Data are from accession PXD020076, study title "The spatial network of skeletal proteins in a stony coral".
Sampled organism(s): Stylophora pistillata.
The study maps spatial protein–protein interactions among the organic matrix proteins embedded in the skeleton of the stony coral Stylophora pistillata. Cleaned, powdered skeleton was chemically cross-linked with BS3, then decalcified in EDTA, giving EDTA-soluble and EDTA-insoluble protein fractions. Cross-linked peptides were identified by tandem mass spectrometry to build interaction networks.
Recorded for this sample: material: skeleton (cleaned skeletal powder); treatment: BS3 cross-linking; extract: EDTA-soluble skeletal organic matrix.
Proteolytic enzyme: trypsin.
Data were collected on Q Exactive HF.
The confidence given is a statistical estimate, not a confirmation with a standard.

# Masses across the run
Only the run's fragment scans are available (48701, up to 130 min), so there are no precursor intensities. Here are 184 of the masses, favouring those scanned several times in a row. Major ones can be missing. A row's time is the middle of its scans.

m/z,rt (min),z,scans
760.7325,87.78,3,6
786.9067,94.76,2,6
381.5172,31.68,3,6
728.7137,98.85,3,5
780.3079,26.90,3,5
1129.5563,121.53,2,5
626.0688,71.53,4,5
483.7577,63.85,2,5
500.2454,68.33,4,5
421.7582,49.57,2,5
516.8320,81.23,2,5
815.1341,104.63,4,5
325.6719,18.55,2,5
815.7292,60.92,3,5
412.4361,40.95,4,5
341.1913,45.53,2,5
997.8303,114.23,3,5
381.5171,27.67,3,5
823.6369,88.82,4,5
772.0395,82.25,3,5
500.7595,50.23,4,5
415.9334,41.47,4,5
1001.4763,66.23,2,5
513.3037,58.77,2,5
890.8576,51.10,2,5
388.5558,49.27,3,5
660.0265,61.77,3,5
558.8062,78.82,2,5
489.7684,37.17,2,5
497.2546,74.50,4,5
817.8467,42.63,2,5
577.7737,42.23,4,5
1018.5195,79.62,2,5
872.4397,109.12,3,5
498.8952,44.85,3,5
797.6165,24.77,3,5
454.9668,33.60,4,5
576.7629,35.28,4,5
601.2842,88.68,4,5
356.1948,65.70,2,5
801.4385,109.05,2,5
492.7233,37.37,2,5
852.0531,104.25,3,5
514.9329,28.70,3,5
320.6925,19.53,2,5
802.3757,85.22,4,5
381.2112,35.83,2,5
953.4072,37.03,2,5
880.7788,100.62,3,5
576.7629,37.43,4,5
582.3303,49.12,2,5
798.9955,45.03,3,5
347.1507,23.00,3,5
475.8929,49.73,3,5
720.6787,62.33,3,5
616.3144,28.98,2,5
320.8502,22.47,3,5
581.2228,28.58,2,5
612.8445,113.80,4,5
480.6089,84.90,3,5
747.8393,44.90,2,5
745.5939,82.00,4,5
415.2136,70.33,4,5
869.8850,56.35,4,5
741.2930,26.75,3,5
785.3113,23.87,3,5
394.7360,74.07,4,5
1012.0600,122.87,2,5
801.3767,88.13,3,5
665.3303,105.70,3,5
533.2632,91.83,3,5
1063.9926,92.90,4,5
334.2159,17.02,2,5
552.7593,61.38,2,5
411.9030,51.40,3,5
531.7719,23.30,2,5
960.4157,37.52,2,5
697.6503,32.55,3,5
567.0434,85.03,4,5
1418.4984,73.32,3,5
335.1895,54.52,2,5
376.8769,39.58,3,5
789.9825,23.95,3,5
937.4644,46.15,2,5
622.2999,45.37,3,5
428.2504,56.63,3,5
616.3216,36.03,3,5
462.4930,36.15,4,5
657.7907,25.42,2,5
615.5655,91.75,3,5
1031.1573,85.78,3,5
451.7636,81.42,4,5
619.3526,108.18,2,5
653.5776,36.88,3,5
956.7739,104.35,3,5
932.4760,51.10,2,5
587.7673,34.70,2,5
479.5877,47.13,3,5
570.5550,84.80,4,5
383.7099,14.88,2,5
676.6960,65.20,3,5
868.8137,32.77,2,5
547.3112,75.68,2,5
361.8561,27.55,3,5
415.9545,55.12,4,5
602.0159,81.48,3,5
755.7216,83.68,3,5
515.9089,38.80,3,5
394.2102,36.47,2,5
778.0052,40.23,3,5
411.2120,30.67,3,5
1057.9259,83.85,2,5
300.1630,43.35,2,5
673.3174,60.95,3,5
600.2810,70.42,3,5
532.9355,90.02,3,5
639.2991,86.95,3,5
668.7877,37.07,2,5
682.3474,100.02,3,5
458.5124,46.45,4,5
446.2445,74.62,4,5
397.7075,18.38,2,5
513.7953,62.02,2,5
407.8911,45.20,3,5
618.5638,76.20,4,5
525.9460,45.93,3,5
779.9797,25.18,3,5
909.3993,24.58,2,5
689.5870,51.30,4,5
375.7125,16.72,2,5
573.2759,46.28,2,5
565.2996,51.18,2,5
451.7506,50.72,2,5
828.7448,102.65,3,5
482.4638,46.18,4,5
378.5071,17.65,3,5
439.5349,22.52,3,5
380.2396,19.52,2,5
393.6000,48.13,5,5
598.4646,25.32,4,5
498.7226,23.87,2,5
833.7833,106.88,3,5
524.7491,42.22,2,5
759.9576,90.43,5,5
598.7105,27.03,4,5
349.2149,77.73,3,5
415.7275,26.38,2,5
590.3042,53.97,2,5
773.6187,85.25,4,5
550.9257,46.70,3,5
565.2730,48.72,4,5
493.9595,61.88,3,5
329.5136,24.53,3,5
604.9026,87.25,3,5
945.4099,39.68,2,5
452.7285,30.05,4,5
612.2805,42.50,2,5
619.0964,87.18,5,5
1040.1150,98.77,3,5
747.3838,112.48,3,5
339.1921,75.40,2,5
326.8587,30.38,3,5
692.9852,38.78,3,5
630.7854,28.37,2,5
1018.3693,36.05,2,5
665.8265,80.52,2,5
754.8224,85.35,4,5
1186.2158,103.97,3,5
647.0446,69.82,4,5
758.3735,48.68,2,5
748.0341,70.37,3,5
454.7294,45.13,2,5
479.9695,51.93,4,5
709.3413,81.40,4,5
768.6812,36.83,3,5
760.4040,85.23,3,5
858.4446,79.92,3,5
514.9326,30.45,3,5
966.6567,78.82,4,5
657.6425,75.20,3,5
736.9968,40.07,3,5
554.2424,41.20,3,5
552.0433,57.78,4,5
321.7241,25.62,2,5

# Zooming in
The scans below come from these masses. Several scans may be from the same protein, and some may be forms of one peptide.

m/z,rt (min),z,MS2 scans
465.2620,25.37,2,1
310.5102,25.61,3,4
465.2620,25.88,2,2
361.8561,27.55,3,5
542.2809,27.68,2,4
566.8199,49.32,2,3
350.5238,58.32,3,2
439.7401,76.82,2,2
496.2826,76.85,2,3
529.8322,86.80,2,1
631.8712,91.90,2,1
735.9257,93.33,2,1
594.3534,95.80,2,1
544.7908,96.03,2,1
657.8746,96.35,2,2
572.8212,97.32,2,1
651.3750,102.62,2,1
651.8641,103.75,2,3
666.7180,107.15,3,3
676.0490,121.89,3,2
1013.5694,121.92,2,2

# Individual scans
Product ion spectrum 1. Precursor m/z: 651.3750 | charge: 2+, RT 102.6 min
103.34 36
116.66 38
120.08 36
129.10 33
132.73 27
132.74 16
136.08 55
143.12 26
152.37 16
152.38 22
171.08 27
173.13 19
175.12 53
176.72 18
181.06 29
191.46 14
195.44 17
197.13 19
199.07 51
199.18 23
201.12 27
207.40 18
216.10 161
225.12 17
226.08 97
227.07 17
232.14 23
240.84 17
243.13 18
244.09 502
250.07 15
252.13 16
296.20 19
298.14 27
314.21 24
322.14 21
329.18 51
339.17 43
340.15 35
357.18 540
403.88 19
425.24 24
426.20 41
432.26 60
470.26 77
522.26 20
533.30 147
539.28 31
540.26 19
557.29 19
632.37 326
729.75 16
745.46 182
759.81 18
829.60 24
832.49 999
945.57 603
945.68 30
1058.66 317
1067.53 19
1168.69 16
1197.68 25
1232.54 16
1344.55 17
Ions assigned: 175.12: y1 +R; 232.14: y2 +G; 432.26: y4 +SL; 533.30: y5 +T; 632.37: y6 +V; 745.46: y7 +I; 832.49: y8 +S; 945.57: y9 +I; 1058.66: y10 +L; 244.09: b2 +NE; 357.18: b3 +L; 470.26: b4 +I; 557.29: b5 +S; 226.08: b2-H2O; 227.07: b2-NH3; 339.17: b3-H2O; 340.15: b3-NH3; 539.28: b5-H2O; 540.26: b5-NH3; 216.10: a2; 329.18: a3; 173.13: internal-IS-CO; 201.12: internal-IS; 225.12: internal-EL-H2O; 243.13: internal-EL; 296.20: internal-LIS-H2O; 314.21: internal-LIS
Possible identities:
1) NELISIVTSLGR: 99%

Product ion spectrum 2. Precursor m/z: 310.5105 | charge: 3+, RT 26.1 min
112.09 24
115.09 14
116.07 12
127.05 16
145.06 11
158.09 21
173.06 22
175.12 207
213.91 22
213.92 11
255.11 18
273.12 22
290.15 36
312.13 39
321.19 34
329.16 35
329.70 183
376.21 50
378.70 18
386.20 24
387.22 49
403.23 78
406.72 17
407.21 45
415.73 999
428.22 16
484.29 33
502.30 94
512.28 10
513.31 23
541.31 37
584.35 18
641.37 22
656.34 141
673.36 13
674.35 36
Ions assigned: 175.12: y1 +R; 290.15: y2 +D; 403.23: y3 +I; 502.30: y4 +V; 329.70: y5++ +R; 387.22: y6++ +D; 415.73: y7++ +G; 428.22: b4; 158.09: y1-NH3; 273.12: y2-NH3; 386.20: y3-NH3; 484.29: y4-H2O; 641.37: y5-NH3; 321.19: y5-NH3++; 378.70: y6-NH3++; 406.72: y7-H2O++; 407.21: y7-NH3++; 145.06: internal-GD-CO; 173.06: internal-GD; 329.16: internal-GDR; 112.09: imm R-NH3
Possible identities:
1) VGDRVIDR: 99%

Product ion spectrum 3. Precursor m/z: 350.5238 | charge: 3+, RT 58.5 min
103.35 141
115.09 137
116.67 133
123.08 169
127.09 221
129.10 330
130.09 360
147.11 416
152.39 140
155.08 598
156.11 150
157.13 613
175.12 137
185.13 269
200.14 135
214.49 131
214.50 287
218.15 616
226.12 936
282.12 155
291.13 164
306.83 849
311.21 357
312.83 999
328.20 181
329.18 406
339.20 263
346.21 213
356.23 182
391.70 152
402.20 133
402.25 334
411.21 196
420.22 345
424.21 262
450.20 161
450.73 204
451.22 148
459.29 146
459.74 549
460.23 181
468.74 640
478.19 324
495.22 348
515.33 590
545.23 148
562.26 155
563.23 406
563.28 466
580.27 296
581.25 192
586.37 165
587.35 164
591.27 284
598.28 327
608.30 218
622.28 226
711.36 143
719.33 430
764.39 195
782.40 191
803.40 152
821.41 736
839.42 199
Ions assigned: 147.11: y1 +K; 218.15: y2 +A; 346.21: y3 +Q; 459.29: y4 +L; 598.28: y5 +D[+23.9581]; 711.36: y6 +I; 782.40: y7 +A; 391.70: y7++; 839.42: y8 +G; 420.22: y8++; 468.74: y9++ +P; 312.83: y9+++; 339.20: b4; 591.27: b6 +ID[+23.9581]; 129.10: y1-H2O; 130.09: y1-NH3; 200.14: y2-H2O; 328.20: y3-H2O; 329.18: y3-NH3; 580.27: y5-H2O; 581.25: y5-NH3; 291.13: y5-NH3++; 764.39: y7-H2O; 821.41: y8-H2O; 411.21: y8-H2O++; 459.74: y9-H2O++; 460.23: y9-NH3++; 311.21: a4; 226.12: internal-PGA; 478.19: internal-PGAID[+23.9581]
Possible identities:
1) IPGAIDLQAK and an aluminium ion in place of three protons (+23.958 Da), position not fixed by the fragments: 90%

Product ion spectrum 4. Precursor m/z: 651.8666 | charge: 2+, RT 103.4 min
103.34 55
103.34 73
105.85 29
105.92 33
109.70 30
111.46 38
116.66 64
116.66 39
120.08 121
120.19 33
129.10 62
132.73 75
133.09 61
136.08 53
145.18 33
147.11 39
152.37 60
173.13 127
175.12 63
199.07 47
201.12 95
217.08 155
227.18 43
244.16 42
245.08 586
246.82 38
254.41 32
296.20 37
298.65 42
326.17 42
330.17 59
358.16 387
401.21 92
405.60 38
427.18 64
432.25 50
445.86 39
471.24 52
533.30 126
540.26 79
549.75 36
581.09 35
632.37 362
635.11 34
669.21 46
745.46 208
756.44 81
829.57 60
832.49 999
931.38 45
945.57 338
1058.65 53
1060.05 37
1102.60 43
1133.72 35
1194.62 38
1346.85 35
Compared with scan 1, this peptide measures about 0.98 Da heavier. Shared peaks include that scan's y1, y4, y5, y6, y7, y8, y9 and y10. Shifted by that mass: scan 1's b2 to 245.08, b3 to 358.16, b4 to 471.24.
Ions assigned: 175.12: y1 +R; 432.25: y4 +SLG; 533.30: y5 +T; 632.37: y6 +V; 745.46: y7 +I; 832.49: y8 +S; 945.57: y9 +I; 1058.65: y10 +L; 245.08: b2 +N[+0.9840]E; 358.16: b3 +L; 471.24: b4 +I; 540.26: b5-H2O; 217.08: a2; 330.17: a3; 173.13: internal-IS-CO; 201.12: internal-IS; 227.18: internal-LI
Possible identities:
1) N[+0.9840]ELISIVTSLGR: 98%

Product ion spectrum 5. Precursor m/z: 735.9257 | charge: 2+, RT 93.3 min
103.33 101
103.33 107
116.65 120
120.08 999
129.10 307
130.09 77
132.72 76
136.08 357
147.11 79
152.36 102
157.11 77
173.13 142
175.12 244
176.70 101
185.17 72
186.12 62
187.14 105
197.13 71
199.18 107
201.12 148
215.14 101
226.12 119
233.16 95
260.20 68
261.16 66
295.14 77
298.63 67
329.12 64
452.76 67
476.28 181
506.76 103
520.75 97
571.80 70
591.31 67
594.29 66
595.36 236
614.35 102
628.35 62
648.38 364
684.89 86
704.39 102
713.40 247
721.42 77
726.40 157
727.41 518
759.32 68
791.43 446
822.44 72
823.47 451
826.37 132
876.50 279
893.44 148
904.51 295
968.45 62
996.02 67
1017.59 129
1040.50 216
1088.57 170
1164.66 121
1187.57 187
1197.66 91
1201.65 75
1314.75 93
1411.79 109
Ions assigned: 175.12: y1 +R; 648.38: y6; 876.50: y8 +ID; 1088.57: y10 +PD; 1201.65: y11 +I; 1314.75: y12 +I; 595.36: b5; 823.47: b7 +ID; 1197.66: b11; 157.11: y1-H2O; 727.41: prec-NH3++; 120.08: imm F
Possible identities:
1) RIIPDIDVGFAVR: 99%

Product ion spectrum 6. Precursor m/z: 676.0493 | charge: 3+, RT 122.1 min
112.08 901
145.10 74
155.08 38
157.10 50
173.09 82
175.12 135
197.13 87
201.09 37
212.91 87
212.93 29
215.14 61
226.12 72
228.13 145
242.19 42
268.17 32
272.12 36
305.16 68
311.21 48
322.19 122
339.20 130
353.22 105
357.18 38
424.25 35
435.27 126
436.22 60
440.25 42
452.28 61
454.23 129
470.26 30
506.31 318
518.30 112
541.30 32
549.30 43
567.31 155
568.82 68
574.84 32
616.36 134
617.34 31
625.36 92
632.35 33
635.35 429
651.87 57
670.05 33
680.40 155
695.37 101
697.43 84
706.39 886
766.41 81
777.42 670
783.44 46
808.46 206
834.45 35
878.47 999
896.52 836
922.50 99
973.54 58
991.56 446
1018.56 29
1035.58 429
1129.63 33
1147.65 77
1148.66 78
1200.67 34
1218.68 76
Ions assigned: 175.12: y1 +R; 322.19: y2 +F; 435.27: y3 +L; 506.31: y4 +A; 635.35: y5 +E; 706.39: y6 +A; 777.42: y7 +A; 878.47: y8 +T; 991.56: y9 +L; 1147.65: y10 +K[+27.9949]; 1218.68: y11 +A; 268.17: b3 +IPG; 339.20: b4 +A; 452.28: b5 +I; 567.31: b6 +D; 680.40: b7 +L; 808.46: b8 +Q; 1035.58: b10 +AK[+27.9949]; 518.30: b10++; 1148.66: b11 +L; 574.84: b11++; 625.36: b12++ +T; 305.16: y2-NH3; 617.34: y5-H2O; 973.54: y9-H2O; 1129.63: y10-H2O; 1200.67: y11-H2O; 549.30: b6-H2O; 1018.56: b10-NH3; 616.36: b12-H2O++; 651.87: b13-H2O++; 311.21: a4; 670.05: prec-H2O+++; 145.10: internal-TA-CO; 155.08: internal-PG; 173.09: internal-TA; 197.13: internal-LT-H2O; 201.09: internal-AE; 215.14: internal-LT; 226.12: internal-PGA; 228.13: internal-AK[+27.9949]; 272.12: internal-AAE; 357.18: internal-DLQ; 454.23: internal-PGAID; 470.26: internal-IDLQ
Possible identities:
1) IPGAIDLQAK[+27.9949]LTAAEALFR: 90%

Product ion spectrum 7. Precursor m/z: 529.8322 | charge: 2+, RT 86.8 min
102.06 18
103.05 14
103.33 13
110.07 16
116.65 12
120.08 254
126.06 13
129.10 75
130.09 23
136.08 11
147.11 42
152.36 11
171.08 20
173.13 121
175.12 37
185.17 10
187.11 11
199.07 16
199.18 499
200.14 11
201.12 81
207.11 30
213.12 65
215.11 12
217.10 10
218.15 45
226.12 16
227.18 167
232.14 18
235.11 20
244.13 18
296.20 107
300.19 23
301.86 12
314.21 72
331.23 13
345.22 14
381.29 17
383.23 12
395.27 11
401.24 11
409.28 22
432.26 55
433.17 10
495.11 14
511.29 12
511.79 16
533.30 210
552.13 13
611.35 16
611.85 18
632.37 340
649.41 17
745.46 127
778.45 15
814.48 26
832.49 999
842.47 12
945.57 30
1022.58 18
Compared with scan 1, this peptide measures about 243.09 Da lighter. Shared peaks include that scan's y1, y2, y4, y5, y6, y7, y8 and y9. Moved by the same mass: scan 1's b4 to 227.18 (b2 here), b5 to 314.21 (b3 here).
Ions assigned: 175.12: y1 +R; 232.14: y2 +G; 345.22: y3 +L; 432.26: y4 +S; 533.30: y5 +T; 632.37: y6 +V; 745.46: y7 +I; 832.49: y8 +S; 945.57: y9 +I; 227.18: b2 +LI; 314.21: b3 +S; 215.11: y2-NH3; 814.48: y8-H2O; 296.20: b3-H2O; 409.28: b4-H2O; 199.18: a2; 173.13: internal-IS-CO; 201.12: internal-IS; 300.19: internal-SIV; 401.24: internal-SIVT
Possible identities:
1) LISIVTSLGR: 99%

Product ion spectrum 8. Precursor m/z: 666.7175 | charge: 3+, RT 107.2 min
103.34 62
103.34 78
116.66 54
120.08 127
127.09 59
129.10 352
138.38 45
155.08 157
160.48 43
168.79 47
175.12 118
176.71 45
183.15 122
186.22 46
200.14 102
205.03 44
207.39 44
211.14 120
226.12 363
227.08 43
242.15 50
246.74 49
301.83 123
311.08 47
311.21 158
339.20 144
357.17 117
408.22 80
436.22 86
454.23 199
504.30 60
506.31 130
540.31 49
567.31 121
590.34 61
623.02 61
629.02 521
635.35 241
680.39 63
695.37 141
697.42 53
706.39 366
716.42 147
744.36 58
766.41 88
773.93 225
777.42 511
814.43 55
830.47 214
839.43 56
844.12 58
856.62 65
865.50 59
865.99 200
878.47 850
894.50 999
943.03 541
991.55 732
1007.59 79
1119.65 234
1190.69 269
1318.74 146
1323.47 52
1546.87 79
Against scan 6, the neutral mass is about 28.00 Da lighter. The peaks in common include scan 6's b7, y1, y4, y5, y6, y7, y8 and y9. Shifted by that mass, divided by the ion's charge: scan 6's b10 to 1007.59, b10++ to 504.30, y10 to 1119.65, y11 to 1190.69.
Ions assigned: 175.12: y1 +R; 506.31: y4 +ALF; 635.35: y5 +E; 706.39: y6 +A; 777.42: y7 +A; 878.47: y8 +T; 991.55: y9 +L; 1119.65: y10 +K; 1190.69: y11 +A; 1318.74: y12 +Q; 716.42: y13++ +L; 1546.87: y14 +D; 773.93: y14++; 830.47: y15++ +I; 865.99: y16++ +A; 894.50: y17++ +G; 943.03: y18++ +P; 629.02: y18+++; 211.14: b2 +IP; 339.20: b4 +GA; 567.31: b6 +ID; 680.39: b7 +L; 1007.59: b10 +QAK; 504.30: b10++; 183.15: a2; 311.21: a4; 127.09: internal-PG-CO; 155.08: internal-PG; 200.14: internal-AK; 226.12: internal-PGA; 242.15: internal-LQ; 357.17: internal-DLQ; 454.23: internal-PGAID; 120.08: imm F
Possible identities:
1) IPGAIDLQAKLTAAEALFR: 99%

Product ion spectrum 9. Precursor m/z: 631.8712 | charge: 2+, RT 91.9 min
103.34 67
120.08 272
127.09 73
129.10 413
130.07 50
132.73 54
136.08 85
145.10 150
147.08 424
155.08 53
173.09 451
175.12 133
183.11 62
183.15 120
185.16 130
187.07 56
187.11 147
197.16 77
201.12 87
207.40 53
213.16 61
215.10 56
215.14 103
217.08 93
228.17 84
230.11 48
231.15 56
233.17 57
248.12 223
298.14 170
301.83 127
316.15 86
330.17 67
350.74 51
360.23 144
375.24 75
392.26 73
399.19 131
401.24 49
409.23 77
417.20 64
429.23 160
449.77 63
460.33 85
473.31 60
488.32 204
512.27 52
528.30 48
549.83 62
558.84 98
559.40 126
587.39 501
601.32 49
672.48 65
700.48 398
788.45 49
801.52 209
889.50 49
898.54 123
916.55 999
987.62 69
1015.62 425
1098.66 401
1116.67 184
Ions assigned: 147.08: y2 +AG; 248.12: y3 +T; 228.17: b2 +KV; 375.24: b3 +F; 488.32: b4 +I; 587.39: b5 +V; 700.48: b6 +L; 350.74: b6++; 801.52: b7 +T; 916.55: b8 +D; 1015.62: b9 +V; 1116.67: b10 +T; 558.84: b10++; 230.11: y3-H2O; 392.26: b7-H2O++; 898.54: b8-H2O; 449.77: b8-H2O++; 1098.66: b10-H2O; 549.83: b10-H2O++; 460.33: a4; 559.40: a5; 672.48: a6; 987.62: a9; 145.10: internal-TA-CO; 155.08: internal-TA-H2O; 173.09: internal-TA; 183.11: internal-VT-H2O; 185.16: internal-IV-CO; 187.11: internal-DV-CO; 201.12: internal-VT; 213.16: internal-IV; 215.10: internal-DV; 215.14: internal-LT; 217.08: internal-TD; 298.14: internal-TDV-H2O; 316.15: internal-TDV; 330.17: internal-LTD; 360.23: internal-VFI; 417.20: internal-TDVT; 429.23: internal-VLTD; 473.31: internal-FIVL; 120.08: imm F
Possible identities:
1) KVFIVLTDVTAG: 99%

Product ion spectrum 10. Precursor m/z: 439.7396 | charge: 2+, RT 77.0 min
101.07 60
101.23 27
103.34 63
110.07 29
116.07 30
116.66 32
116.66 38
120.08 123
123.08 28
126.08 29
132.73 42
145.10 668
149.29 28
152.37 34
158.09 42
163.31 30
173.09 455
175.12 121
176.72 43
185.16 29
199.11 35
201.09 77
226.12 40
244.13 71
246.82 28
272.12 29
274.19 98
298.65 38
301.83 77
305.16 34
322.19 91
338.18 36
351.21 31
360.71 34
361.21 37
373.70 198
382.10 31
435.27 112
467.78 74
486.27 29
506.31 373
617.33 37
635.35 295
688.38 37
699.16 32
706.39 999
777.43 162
Compared with scan 8, the neutral mass is about 1119.67 Da lighter. Recurring here: scan 8's y1, y4, y5, y6 and y7.
Ions assigned: 175.12: y1 +R; 322.19: y2 +F; 435.27: y3 +L; 506.31: y4 +A; 635.35: y5 +E; 706.39: y6 +A; 777.43: y7 +A; 173.09: b2 +TA; 244.13: b3 +A; 158.09: y1-NH3; 305.16: y2-NH3; 617.33: y5-H2O; 688.38: y6-H2O; 226.12: b3-H2O; 145.10: a2; 201.09: internal-AE; 272.12: internal-AAE; 120.08: imm F
Possible identities:
1) TAAEALFR: 99%

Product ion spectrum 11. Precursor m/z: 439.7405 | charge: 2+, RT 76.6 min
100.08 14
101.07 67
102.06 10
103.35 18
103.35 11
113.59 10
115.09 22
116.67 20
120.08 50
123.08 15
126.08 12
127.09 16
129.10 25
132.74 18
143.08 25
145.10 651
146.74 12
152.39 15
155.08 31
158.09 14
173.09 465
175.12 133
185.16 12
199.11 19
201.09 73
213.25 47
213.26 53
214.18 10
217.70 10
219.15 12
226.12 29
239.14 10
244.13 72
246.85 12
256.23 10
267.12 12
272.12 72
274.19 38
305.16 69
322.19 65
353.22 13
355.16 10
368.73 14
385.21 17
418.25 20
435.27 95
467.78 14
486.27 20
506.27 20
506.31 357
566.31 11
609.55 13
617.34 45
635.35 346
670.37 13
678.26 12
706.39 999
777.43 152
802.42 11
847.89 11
The same precursor as scan 10 and at about the same time. The peaks in common include scan 10's b3, y1, y2, y3, y4, y5, y6 and y7.
Ions assigned: 175.12: y1 +R; 322.19: y2 +F; 435.27: y3 +L; 506.31: y4 +A; 635.35: y5 +E; 706.39: y6 +A; 777.43: y7 +A; 173.09: b2 +TA; 244.13: b3 +A; 158.09: y1-NH3; 305.16: y2-NH3; 418.25: y3-NH3; 617.34: y5-H2O; 155.08: b2-H2O; 226.12: b3-H2O; 355.16: b4-H2O; 145.10: a2; 115.09: internal-AA-CO; 143.08: internal-AA; 201.09: internal-AE; 272.12: internal-AAE; 385.21: internal-AEAL; 102.06: imm E; 120.08: imm F
Possible identities:
1) TAAEALFR: 99%

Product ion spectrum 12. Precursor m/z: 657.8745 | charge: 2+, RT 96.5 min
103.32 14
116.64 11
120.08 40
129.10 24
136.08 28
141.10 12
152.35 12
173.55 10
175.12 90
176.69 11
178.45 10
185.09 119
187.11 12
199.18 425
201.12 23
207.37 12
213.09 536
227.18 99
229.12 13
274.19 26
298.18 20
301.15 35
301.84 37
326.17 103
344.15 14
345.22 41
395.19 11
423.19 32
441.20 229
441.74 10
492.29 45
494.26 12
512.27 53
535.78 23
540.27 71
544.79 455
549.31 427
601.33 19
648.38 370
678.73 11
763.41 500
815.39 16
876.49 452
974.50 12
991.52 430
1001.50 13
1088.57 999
Compared with scan 5, the neutral mass is about 156.10 Da lighter. Shared peaks include scan 5's y1, y6, y8 and y10.
Ions assigned: 175.12: y1 +R; 274.19: y2 +V; 345.22: y3 +A; 492.29: y4 +F; 549.31: y5 +G; 648.38: y6 +V; 763.41: y7 +D; 876.49: y8 +I; 991.52: y9 +D; 1088.57: y10 +P; 544.79: y10++; 601.33: y11++ +I; 227.18: b2 +II; 535.78: y10-H2O++; 199.18: a2; 185.09: internal-PD-CO; 201.12: internal-DI-CO; 213.09: internal-PD; 229.12: internal-DI; 326.17: internal-IPD; 344.15: internal-DID; 441.20: internal-PDID; 540.27: internal-PDIDV; 120.08: imm F
Possible identities:
1) IIPDIDVGFAVR: 99%

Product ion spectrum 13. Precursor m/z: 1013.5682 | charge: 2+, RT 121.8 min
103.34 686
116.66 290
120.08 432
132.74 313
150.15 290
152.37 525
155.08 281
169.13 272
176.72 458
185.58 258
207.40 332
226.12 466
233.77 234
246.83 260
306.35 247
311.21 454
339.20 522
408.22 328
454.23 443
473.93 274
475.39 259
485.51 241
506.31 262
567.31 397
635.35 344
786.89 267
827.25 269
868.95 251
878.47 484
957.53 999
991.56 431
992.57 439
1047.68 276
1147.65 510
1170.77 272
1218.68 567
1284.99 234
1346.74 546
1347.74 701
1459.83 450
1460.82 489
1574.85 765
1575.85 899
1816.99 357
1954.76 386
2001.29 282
Same neutral mass as scan 6, at another charge and at about the same time. The peaks in common include that scan's b4, b6, y4, y5, y8, y9, y10 and y11.
Ions assigned: 506.31: y4; 635.35: y5 +E; 878.47: y8 +TAA; 991.56: y9 +L; 1147.65: y10 +K[+27.9949]; 1218.68: y11 +A; 1346.74: y12 +Q; 1459.83: y13 +L; 1574.85: y14 +D; 339.20: b4; 567.31: b6 +ID; 311.21: a4; 226.12: internal-PGA; 454.23: internal-PGAID; 120.08: imm F; 992.57: y9 M+1; 1347.74: y12 M+1; 1575.85: y14 M+1
Possible identities:
1) IPGAIDLQAK[+27.9949]LTAAEALFR: 90%

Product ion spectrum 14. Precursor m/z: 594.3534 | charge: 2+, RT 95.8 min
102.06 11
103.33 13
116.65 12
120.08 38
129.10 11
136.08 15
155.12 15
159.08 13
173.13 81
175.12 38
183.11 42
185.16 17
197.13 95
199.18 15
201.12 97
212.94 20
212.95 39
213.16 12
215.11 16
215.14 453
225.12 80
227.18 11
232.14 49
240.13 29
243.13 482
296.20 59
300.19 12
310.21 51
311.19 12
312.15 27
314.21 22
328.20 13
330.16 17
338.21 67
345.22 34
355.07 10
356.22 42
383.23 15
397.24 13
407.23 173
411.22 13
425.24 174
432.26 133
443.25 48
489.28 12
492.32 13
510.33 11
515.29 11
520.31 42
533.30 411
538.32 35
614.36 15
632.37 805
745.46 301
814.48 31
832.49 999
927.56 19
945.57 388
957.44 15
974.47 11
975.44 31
Against scan 1, this peptide measures about 114.04 Da lighter. Shared peaks include scan 1's y1, y2, y4, y5, y6, y7, y8 and y9. Shifted by that mass: scan 1's b3 to 243.13 (b2 here), b4 to 356.22 (b3 here), b5 to 443.25 (b4 here).
Ions assigned: 175.12: y1 +R; 232.14: y2 +G; 345.22: y3 +L; 432.26: y4 +S; 533.30: y5 +T; 632.37: y6 +V; 745.46: y7 +I; 832.49: y8 +S; 945.57: y9 +I; 243.13: b2 +EL; 356.22: b3 +I; 443.25: b4 +S; 215.11: y2-NH3; 328.20: y3-NH3; 515.29: y5-H2O; 614.36: y6-H2O; 814.48: y8-H2O; 927.56: y9-H2O; 225.12: b2-H2O; 338.21: b3-H2O; 425.24: b4-H2O; 538.32: b5-H2O; 102.06: a1; 215.14: a2; 173.13: internal-IS-CO; 183.11: internal-IS-H2O; 185.16: internal-IV-CO; 199.18: internal-LI-CO; 201.12: internal-IS; 213.16: internal-IV; 227.18: internal-LI; 296.20: internal-LIS-H2O; 300.19: internal-SIV; 314.21: internal-LIS
Possible identities:
1) ELISIVTSLGR: 99%

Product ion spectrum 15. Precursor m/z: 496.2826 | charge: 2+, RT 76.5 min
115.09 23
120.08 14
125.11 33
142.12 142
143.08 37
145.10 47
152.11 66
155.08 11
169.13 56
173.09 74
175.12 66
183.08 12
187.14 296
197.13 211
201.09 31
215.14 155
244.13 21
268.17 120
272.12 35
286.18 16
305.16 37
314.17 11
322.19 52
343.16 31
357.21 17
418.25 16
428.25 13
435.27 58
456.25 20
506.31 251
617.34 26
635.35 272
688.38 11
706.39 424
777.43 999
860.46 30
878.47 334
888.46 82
Against scan 11, this peptide measures about 113.08 Da heavier. The peaks in common include scan 11's y1, y2, y3, y4, y5, y6 and y7. Moved by the same mass: that scan's b2 to 286.18 (b3 here), b3 to 357.21 (b4 here).
Ions assigned: 175.12: y1 +R; 322.19: y2 +F; 435.27: y3 +L; 506.31: y4 +A; 635.35: y5 +E; 706.39: y6 +A; 777.43: y7 +A; 878.47: y8 +T; 215.14: b2 +LT; 286.18: b3 +A; 357.21: b4 +A; 305.16: y2-NH3; 418.25: y3-NH3; 617.34: y5-H2O; 688.38: y6-H2O; 860.46: y8-H2O; 197.13: b2-H2O; 268.17: b3-H2O; 187.14: a2; 115.09: internal-AA-CO; 143.08: internal-AA; 145.10: internal-TA-CO; 155.08: internal-TA-H2O; 173.09: internal-TA; 183.08: internal-AE-H2O; 201.09: internal-AE; 244.13: internal-TAA; 272.12: internal-AAE; 314.17: internal-EAL; 343.16: internal-AAEA; 120.08: imm F
Possible identities:
1) LTAAEALFR: 99%

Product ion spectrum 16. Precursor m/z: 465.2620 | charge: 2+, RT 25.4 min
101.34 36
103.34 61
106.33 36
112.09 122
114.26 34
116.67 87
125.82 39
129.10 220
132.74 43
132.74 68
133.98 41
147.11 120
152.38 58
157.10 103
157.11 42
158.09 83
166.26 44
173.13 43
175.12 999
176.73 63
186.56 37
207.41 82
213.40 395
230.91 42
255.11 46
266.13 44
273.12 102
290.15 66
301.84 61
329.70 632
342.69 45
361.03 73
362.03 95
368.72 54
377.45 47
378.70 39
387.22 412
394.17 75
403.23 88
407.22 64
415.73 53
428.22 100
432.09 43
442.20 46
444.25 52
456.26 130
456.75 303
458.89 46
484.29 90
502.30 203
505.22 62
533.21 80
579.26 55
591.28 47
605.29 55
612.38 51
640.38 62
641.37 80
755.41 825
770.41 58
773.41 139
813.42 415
Same neutral mass as scan 2, in a different charge state. Shared peaks include that scan's b4, y1, y2, y3, y4, y5++, y6++ and y7++.
Ions assigned: 175.12: y1 +R; 290.15: y2 +D; 403.23: y3 +I; 502.30: y4 +V; 329.70: y5++ +R; 387.22: y6++ +D; 415.73: y7++ +G; 157.10: b2 +VG; 428.22: b4 +DR; 640.38: b6 +VI; 755.41: b7 +D; 157.11: y1-H2O; 158.09: y1-NH3; 273.12: y2-NH3; 484.29: y4-H2O; 641.37: y5-NH3; 378.70: y6-NH3++; 813.42: y7-NH3; 407.22: y7-NH3++; 129.10: a2; 612.38: a6; 456.26: prec-H2O++; 456.75: prec-NH3++; 112.09: imm R-NH3
Possible identities:
1) VGDRVIDR: 99%

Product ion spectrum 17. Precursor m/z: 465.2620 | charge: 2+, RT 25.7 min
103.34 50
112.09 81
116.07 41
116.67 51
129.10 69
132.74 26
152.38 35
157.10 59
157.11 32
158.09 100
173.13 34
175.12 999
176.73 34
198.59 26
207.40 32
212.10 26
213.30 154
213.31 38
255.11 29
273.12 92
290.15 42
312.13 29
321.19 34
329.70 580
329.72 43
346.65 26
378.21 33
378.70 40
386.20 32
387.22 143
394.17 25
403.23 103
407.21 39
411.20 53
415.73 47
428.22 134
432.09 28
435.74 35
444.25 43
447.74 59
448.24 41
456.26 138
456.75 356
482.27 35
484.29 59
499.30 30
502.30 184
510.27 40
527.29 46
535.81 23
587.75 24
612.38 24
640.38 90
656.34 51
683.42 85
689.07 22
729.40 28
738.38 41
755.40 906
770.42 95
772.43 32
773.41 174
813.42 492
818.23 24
Same precursor as scan 16 and at about the same time. Shared peaks include that scan's b7, y1, y2, y3, y4, y5++, y6++ and y7++.
Ions assigned: 175.12: y1 +R; 290.15: y2 +D; 403.23: y3 +I; 502.30: y4 +V; 329.70: y5++ +R; 387.22: y6++ +D; 415.73: y7++ +G; 157.10: b2 +VG; 428.22: b4 +DR; 527.29: b5 +V; 640.38: b6 +I; 755.40: b7 +D; 378.21: b7++; 157.11: y1-H2O; 158.09: y1-NH3; 273.12: y2-NH3; 386.20: y3-NH3; 484.29: y4-H2O; 321.19: y5-NH3++; 378.70: y6-NH3++; 813.42: y7-NH3; 407.21: y7-NH3++; 411.20: b4-NH3; 510.27: b5-NH3; 738.38: b7-NH3; 129.10: a2; 499.30: a5; 612.38: a6; 456.26: prec-H2O++; 456.75: prec-NH3++; 112.09: imm R-NH3
Possible identities:
1) VGDRVIDR: 99%

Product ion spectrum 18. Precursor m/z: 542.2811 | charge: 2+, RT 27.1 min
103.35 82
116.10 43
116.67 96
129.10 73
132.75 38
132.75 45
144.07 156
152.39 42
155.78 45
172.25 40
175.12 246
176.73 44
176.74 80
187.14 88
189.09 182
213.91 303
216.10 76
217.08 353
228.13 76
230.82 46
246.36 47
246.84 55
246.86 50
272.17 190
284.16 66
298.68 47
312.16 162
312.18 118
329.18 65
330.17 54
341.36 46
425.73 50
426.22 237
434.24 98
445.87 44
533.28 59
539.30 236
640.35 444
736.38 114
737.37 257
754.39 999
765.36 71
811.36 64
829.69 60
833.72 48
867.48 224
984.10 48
Ions assigned: 175.12: y1 +R; 312.18: y2 +H; 426.22: y3 +N; 539.30: y4 +I; 640.35: y5 +T; 754.39: y6 +N; 867.48: y7 +I; 434.24: y7++; 217.08: b2 +DT; 330.17: b3 +I; 736.38: y6-H2O; 737.37: y6-NH3; 425.73: y7-NH3++; 312.16: b3-H2O; 189.09: a2; 533.28: prec-H2O++; 216.10: internal-NT; 228.13: internal-IN; 329.18: internal-TIN
Possible identities:
1) DTINTINHR: 99%

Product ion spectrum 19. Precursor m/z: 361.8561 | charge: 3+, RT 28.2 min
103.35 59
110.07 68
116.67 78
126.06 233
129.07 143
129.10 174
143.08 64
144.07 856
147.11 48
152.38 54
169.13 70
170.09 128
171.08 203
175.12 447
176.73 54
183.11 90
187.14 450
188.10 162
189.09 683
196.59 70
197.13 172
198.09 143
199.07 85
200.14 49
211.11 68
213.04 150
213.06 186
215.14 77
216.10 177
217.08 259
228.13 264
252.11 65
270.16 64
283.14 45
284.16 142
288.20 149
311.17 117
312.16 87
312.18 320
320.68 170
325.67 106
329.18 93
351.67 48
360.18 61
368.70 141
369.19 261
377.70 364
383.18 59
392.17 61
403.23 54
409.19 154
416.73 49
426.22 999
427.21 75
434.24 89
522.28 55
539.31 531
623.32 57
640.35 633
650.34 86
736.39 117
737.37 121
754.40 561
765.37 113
The same neutral mass as scan 18, at another charge. The peaks in common include scan 18's b2, y1, y2, y3, y4, y5, y6 and y7++.
Ions assigned: 175.12: y1 +R; 312.18: y2 +H; 426.22: y3 +N; 539.31: y4 +I; 270.16: y4++; 640.35: y5 +T; 320.68: y5++; 754.40: y6 +N; 377.70: y6++; 434.24: y7++ +I; 217.08: b2 +DT; 409.19: y3-NH3; 522.28: y4-NH3; 623.32: y5-NH3; 736.39: y6-H2O; 737.37: y6-NH3; 368.70: y6-H2O++; 369.19: y6-NH3++; 199.07: b2-H2O; 312.16: b3-H2O; 189.09: a2; 187.14: internal-TI-CO; 188.10: internal-NT-CO; 197.13: internal-TI-H2O; 198.09: internal-NT-H2O; 200.14: internal-IN-CO; 215.14: internal-TI; 216.10: internal-NT; 228.13: internal-IN; 252.11: internal-NH; 311.17: internal-TIN-H2O; 329.18: internal-TIN; 110.07: imm H
Possible identities:
1) DTINTINHR: 99%

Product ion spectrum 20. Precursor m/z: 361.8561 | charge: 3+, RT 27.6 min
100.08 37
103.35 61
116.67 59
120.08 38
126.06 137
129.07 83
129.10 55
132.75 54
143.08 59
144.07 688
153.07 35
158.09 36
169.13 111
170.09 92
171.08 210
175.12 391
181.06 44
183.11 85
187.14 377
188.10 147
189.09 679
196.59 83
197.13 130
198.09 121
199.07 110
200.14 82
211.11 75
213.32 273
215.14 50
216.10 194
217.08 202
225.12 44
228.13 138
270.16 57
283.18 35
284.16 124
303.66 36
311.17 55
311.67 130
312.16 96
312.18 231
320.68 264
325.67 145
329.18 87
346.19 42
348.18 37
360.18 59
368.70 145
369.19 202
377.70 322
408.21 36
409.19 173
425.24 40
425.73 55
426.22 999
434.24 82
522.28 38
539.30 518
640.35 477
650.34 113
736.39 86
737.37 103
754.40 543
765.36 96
Same precursor as scan 19. Recurring here: that scan's y3, y4, y4++, y5, y5++, y6, y6++ and y7++.
Ions assigned: 175.12: y1 +R; 312.18: y2 +H; 426.22: y3 +N; 539.30: y4 +I; 270.16: y4++; 640.35: y5 +T; 320.68: y5++; 754.40: y6 +N; 377.70: y6++; 434.24: y7++ +I; 217.08: b2 +DT; 158.09: y1-NH3; 408.21: y3-H2O; 409.19: y3-NH3; 522.28: y4-NH3; 311.67: y5-H2O++; 736.39: y6-H2O; 737.37: y6-NH3; 368.70: y6-H2O++; 369.19: y6-NH3++; 425.24: y7-H2O++; 425.73: y7-NH3++; 199.07: b2-H2O; 312.16: b3-H2O; 189.09: a2; 187.14: internal-TI-CO; 188.10: internal-NT-CO; 197.13: internal-TI-H2O; 198.09: internal-NT-H2O; 200.14: internal-IN-CO; 215.14: internal-TI; 216.10: internal-NT; 228.13: internal-IN; 311.17: internal-TIN-H2O; 329.18: internal-TIN
Possible identities:
1) DTINTINHR: 99%

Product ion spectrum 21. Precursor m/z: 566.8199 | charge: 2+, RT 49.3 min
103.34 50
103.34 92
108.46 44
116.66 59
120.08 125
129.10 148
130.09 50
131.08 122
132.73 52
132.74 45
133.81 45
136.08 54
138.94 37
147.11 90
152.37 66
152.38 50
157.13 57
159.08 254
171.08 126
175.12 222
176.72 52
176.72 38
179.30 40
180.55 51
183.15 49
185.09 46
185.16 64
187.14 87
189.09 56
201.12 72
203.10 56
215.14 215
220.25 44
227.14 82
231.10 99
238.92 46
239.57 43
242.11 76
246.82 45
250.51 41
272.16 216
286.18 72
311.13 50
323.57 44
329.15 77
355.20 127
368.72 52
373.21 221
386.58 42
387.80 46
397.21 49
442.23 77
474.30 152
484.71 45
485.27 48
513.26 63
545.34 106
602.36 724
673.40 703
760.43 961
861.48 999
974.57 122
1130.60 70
Ions assigned: 175.12: y1 +R; 474.30: y4 +SLV; 545.34: y5 +A; 602.36: y6 +G; 673.40: y7 +A; 760.43: y8 +S; 861.48: y9 +T; 974.57: y10 +I; 159.08: b2 +SA; 272.16: b3 +I; 373.21: b4 +T; 355.20: b4-H2O; 442.23: b5-H2O; 513.26: b6-H2O; 131.08: a2; 171.08: internal-TS-H2O; 187.14: internal-IT-CO; 189.09: internal-TS; 201.12: internal-SL; 215.14: internal-IT; 286.18: internal-AIT
Possible identities:
1) SAITSAGASLVR: 99%

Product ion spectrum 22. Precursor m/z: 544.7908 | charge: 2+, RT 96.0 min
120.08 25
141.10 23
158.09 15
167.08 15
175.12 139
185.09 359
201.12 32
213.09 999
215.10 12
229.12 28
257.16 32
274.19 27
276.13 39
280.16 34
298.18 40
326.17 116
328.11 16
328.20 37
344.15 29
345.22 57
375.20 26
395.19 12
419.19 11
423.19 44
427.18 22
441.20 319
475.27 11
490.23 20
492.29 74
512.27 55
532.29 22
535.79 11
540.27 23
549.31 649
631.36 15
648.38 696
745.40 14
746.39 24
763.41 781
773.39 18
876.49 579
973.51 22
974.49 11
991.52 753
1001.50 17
Against scan 12, the neutral mass is about 226.17 Da lighter. The peaks in common include that scan's y2, y3, y4, y5, y6, y7, y8 and y9.
Ions assigned: 175.12: y1 +R; 274.19: y2 +V; 345.22: y3 +A; 492.29: y4 +F; 549.31: y5 +G; 648.38: y6 +V; 763.41: y7 +D; 876.49: y8 +I; 991.52: y9 +D; 213.09: b2 +PD; 326.17: b3 +I; 441.20: b4 +D; 540.27: b5 +V; 158.09: y1-NH3; 257.16: y2-NH3; 328.20: y3-NH3; 475.27: y4-NH3; 532.29: y5-NH3; 631.36: y6-NH3; 745.40: y7-H2O; 746.39: y7-NH3; 973.51: y9-H2O; 974.49: y9-NH3; 423.19: b4-H2O; 185.09: a2; 298.18: a3; 512.27: a5; 535.79: prec-H2O++; 201.12: internal-DI-CO; 215.10: internal-DV; 229.12: internal-DI; 276.13: internal-GFA; 344.15: internal-DID; 375.20: internal-VGFA; 419.19: internal-DVGF; 120.08: imm F
Possible identities:
1) PDIDVGFAVR: 99%

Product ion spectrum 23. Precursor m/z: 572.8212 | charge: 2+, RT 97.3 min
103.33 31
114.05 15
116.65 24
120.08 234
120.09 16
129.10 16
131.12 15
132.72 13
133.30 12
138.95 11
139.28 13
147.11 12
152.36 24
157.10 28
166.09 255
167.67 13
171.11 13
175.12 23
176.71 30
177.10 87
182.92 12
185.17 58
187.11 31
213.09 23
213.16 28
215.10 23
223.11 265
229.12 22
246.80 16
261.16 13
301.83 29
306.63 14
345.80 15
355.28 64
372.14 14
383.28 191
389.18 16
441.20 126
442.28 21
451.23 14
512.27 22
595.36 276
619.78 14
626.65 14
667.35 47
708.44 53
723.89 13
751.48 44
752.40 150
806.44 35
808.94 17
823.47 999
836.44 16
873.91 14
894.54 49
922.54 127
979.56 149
Ions assigned: 166.09: y1 +F; 223.11: y2 +G; 383.28: b3 +RII; 595.36: b5 +PD; 708.44: b6 +I; 823.47: b7 +D; 922.54: b8 +V; 979.56: b9 +G; 806.44: b7-NH3; 355.28: a3; 894.54: a8; 129.10: internal-VG-CO; 157.10: internal-VG; 187.11: internal-DV-CO; 213.09: internal-PD; 215.10: internal-DV; 229.12: internal-DI; 441.20: internal-PDID; 120.08: imm F
Possible identities:
1) RIIPDIDVGF: 99%

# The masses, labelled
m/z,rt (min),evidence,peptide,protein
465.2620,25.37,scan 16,VGDRVIDR,HMCN1
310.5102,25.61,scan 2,VGDRVIDR,HMCN1
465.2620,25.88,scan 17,VGDRVIDR,HMCN1
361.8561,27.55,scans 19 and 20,DTINTINHR,HMCN1
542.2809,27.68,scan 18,DTINTINHR,HMCN1
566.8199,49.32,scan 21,SAITSAGASLVR,HMCN1
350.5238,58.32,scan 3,IPGAIDLQAK with an aluminium ion in place of three protons (+23.958 Da) (unlocalised),HMCN1
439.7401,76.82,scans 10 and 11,TAAEALFR,HMCN1
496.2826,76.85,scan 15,LTAAEALFR,HMCN1
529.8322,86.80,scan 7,LISIVTSLGR,HMCN1
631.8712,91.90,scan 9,KVFIVLTDVTAG,HMCN1
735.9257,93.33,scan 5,RIIPDIDVGFAVR,HMCN1
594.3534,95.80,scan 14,ELISIVTSLGR,HMCN1
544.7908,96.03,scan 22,PDIDVGFAVR,HMCN1
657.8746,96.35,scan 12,IIPDIDVGFAVR,HMCN1
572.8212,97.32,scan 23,RIIPDIDVGF,HMCN1
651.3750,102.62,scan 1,NELISIVTSLGR,HMCN1
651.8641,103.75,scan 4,N[+0.9840]ELISIVTSLGR,HMCN1
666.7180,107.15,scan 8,IPGAIDLQAKLTAAEALFR,HMCN1
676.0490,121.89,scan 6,IPGAIDLQAK[+27.9949]LTAAEALFR,HMCN1
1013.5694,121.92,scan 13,IPGAIDLQAK[+27.9949]LTAAEALFR,HMCN1

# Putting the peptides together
- Scans 1, 2, 3, 4, 5, 6, 7, 8, 9, 10, 11, 12, 13, 14, 15, 16, 17, 18, 19, 20, 21, 22 and 23: 15 peptides of Hemicentin-1 (HMCN1, A0A2B4SKM3). These scans cover residues 627-634, 638-650, 665-673, 704-734, 744-755 and 759-770 of its 1532 residues.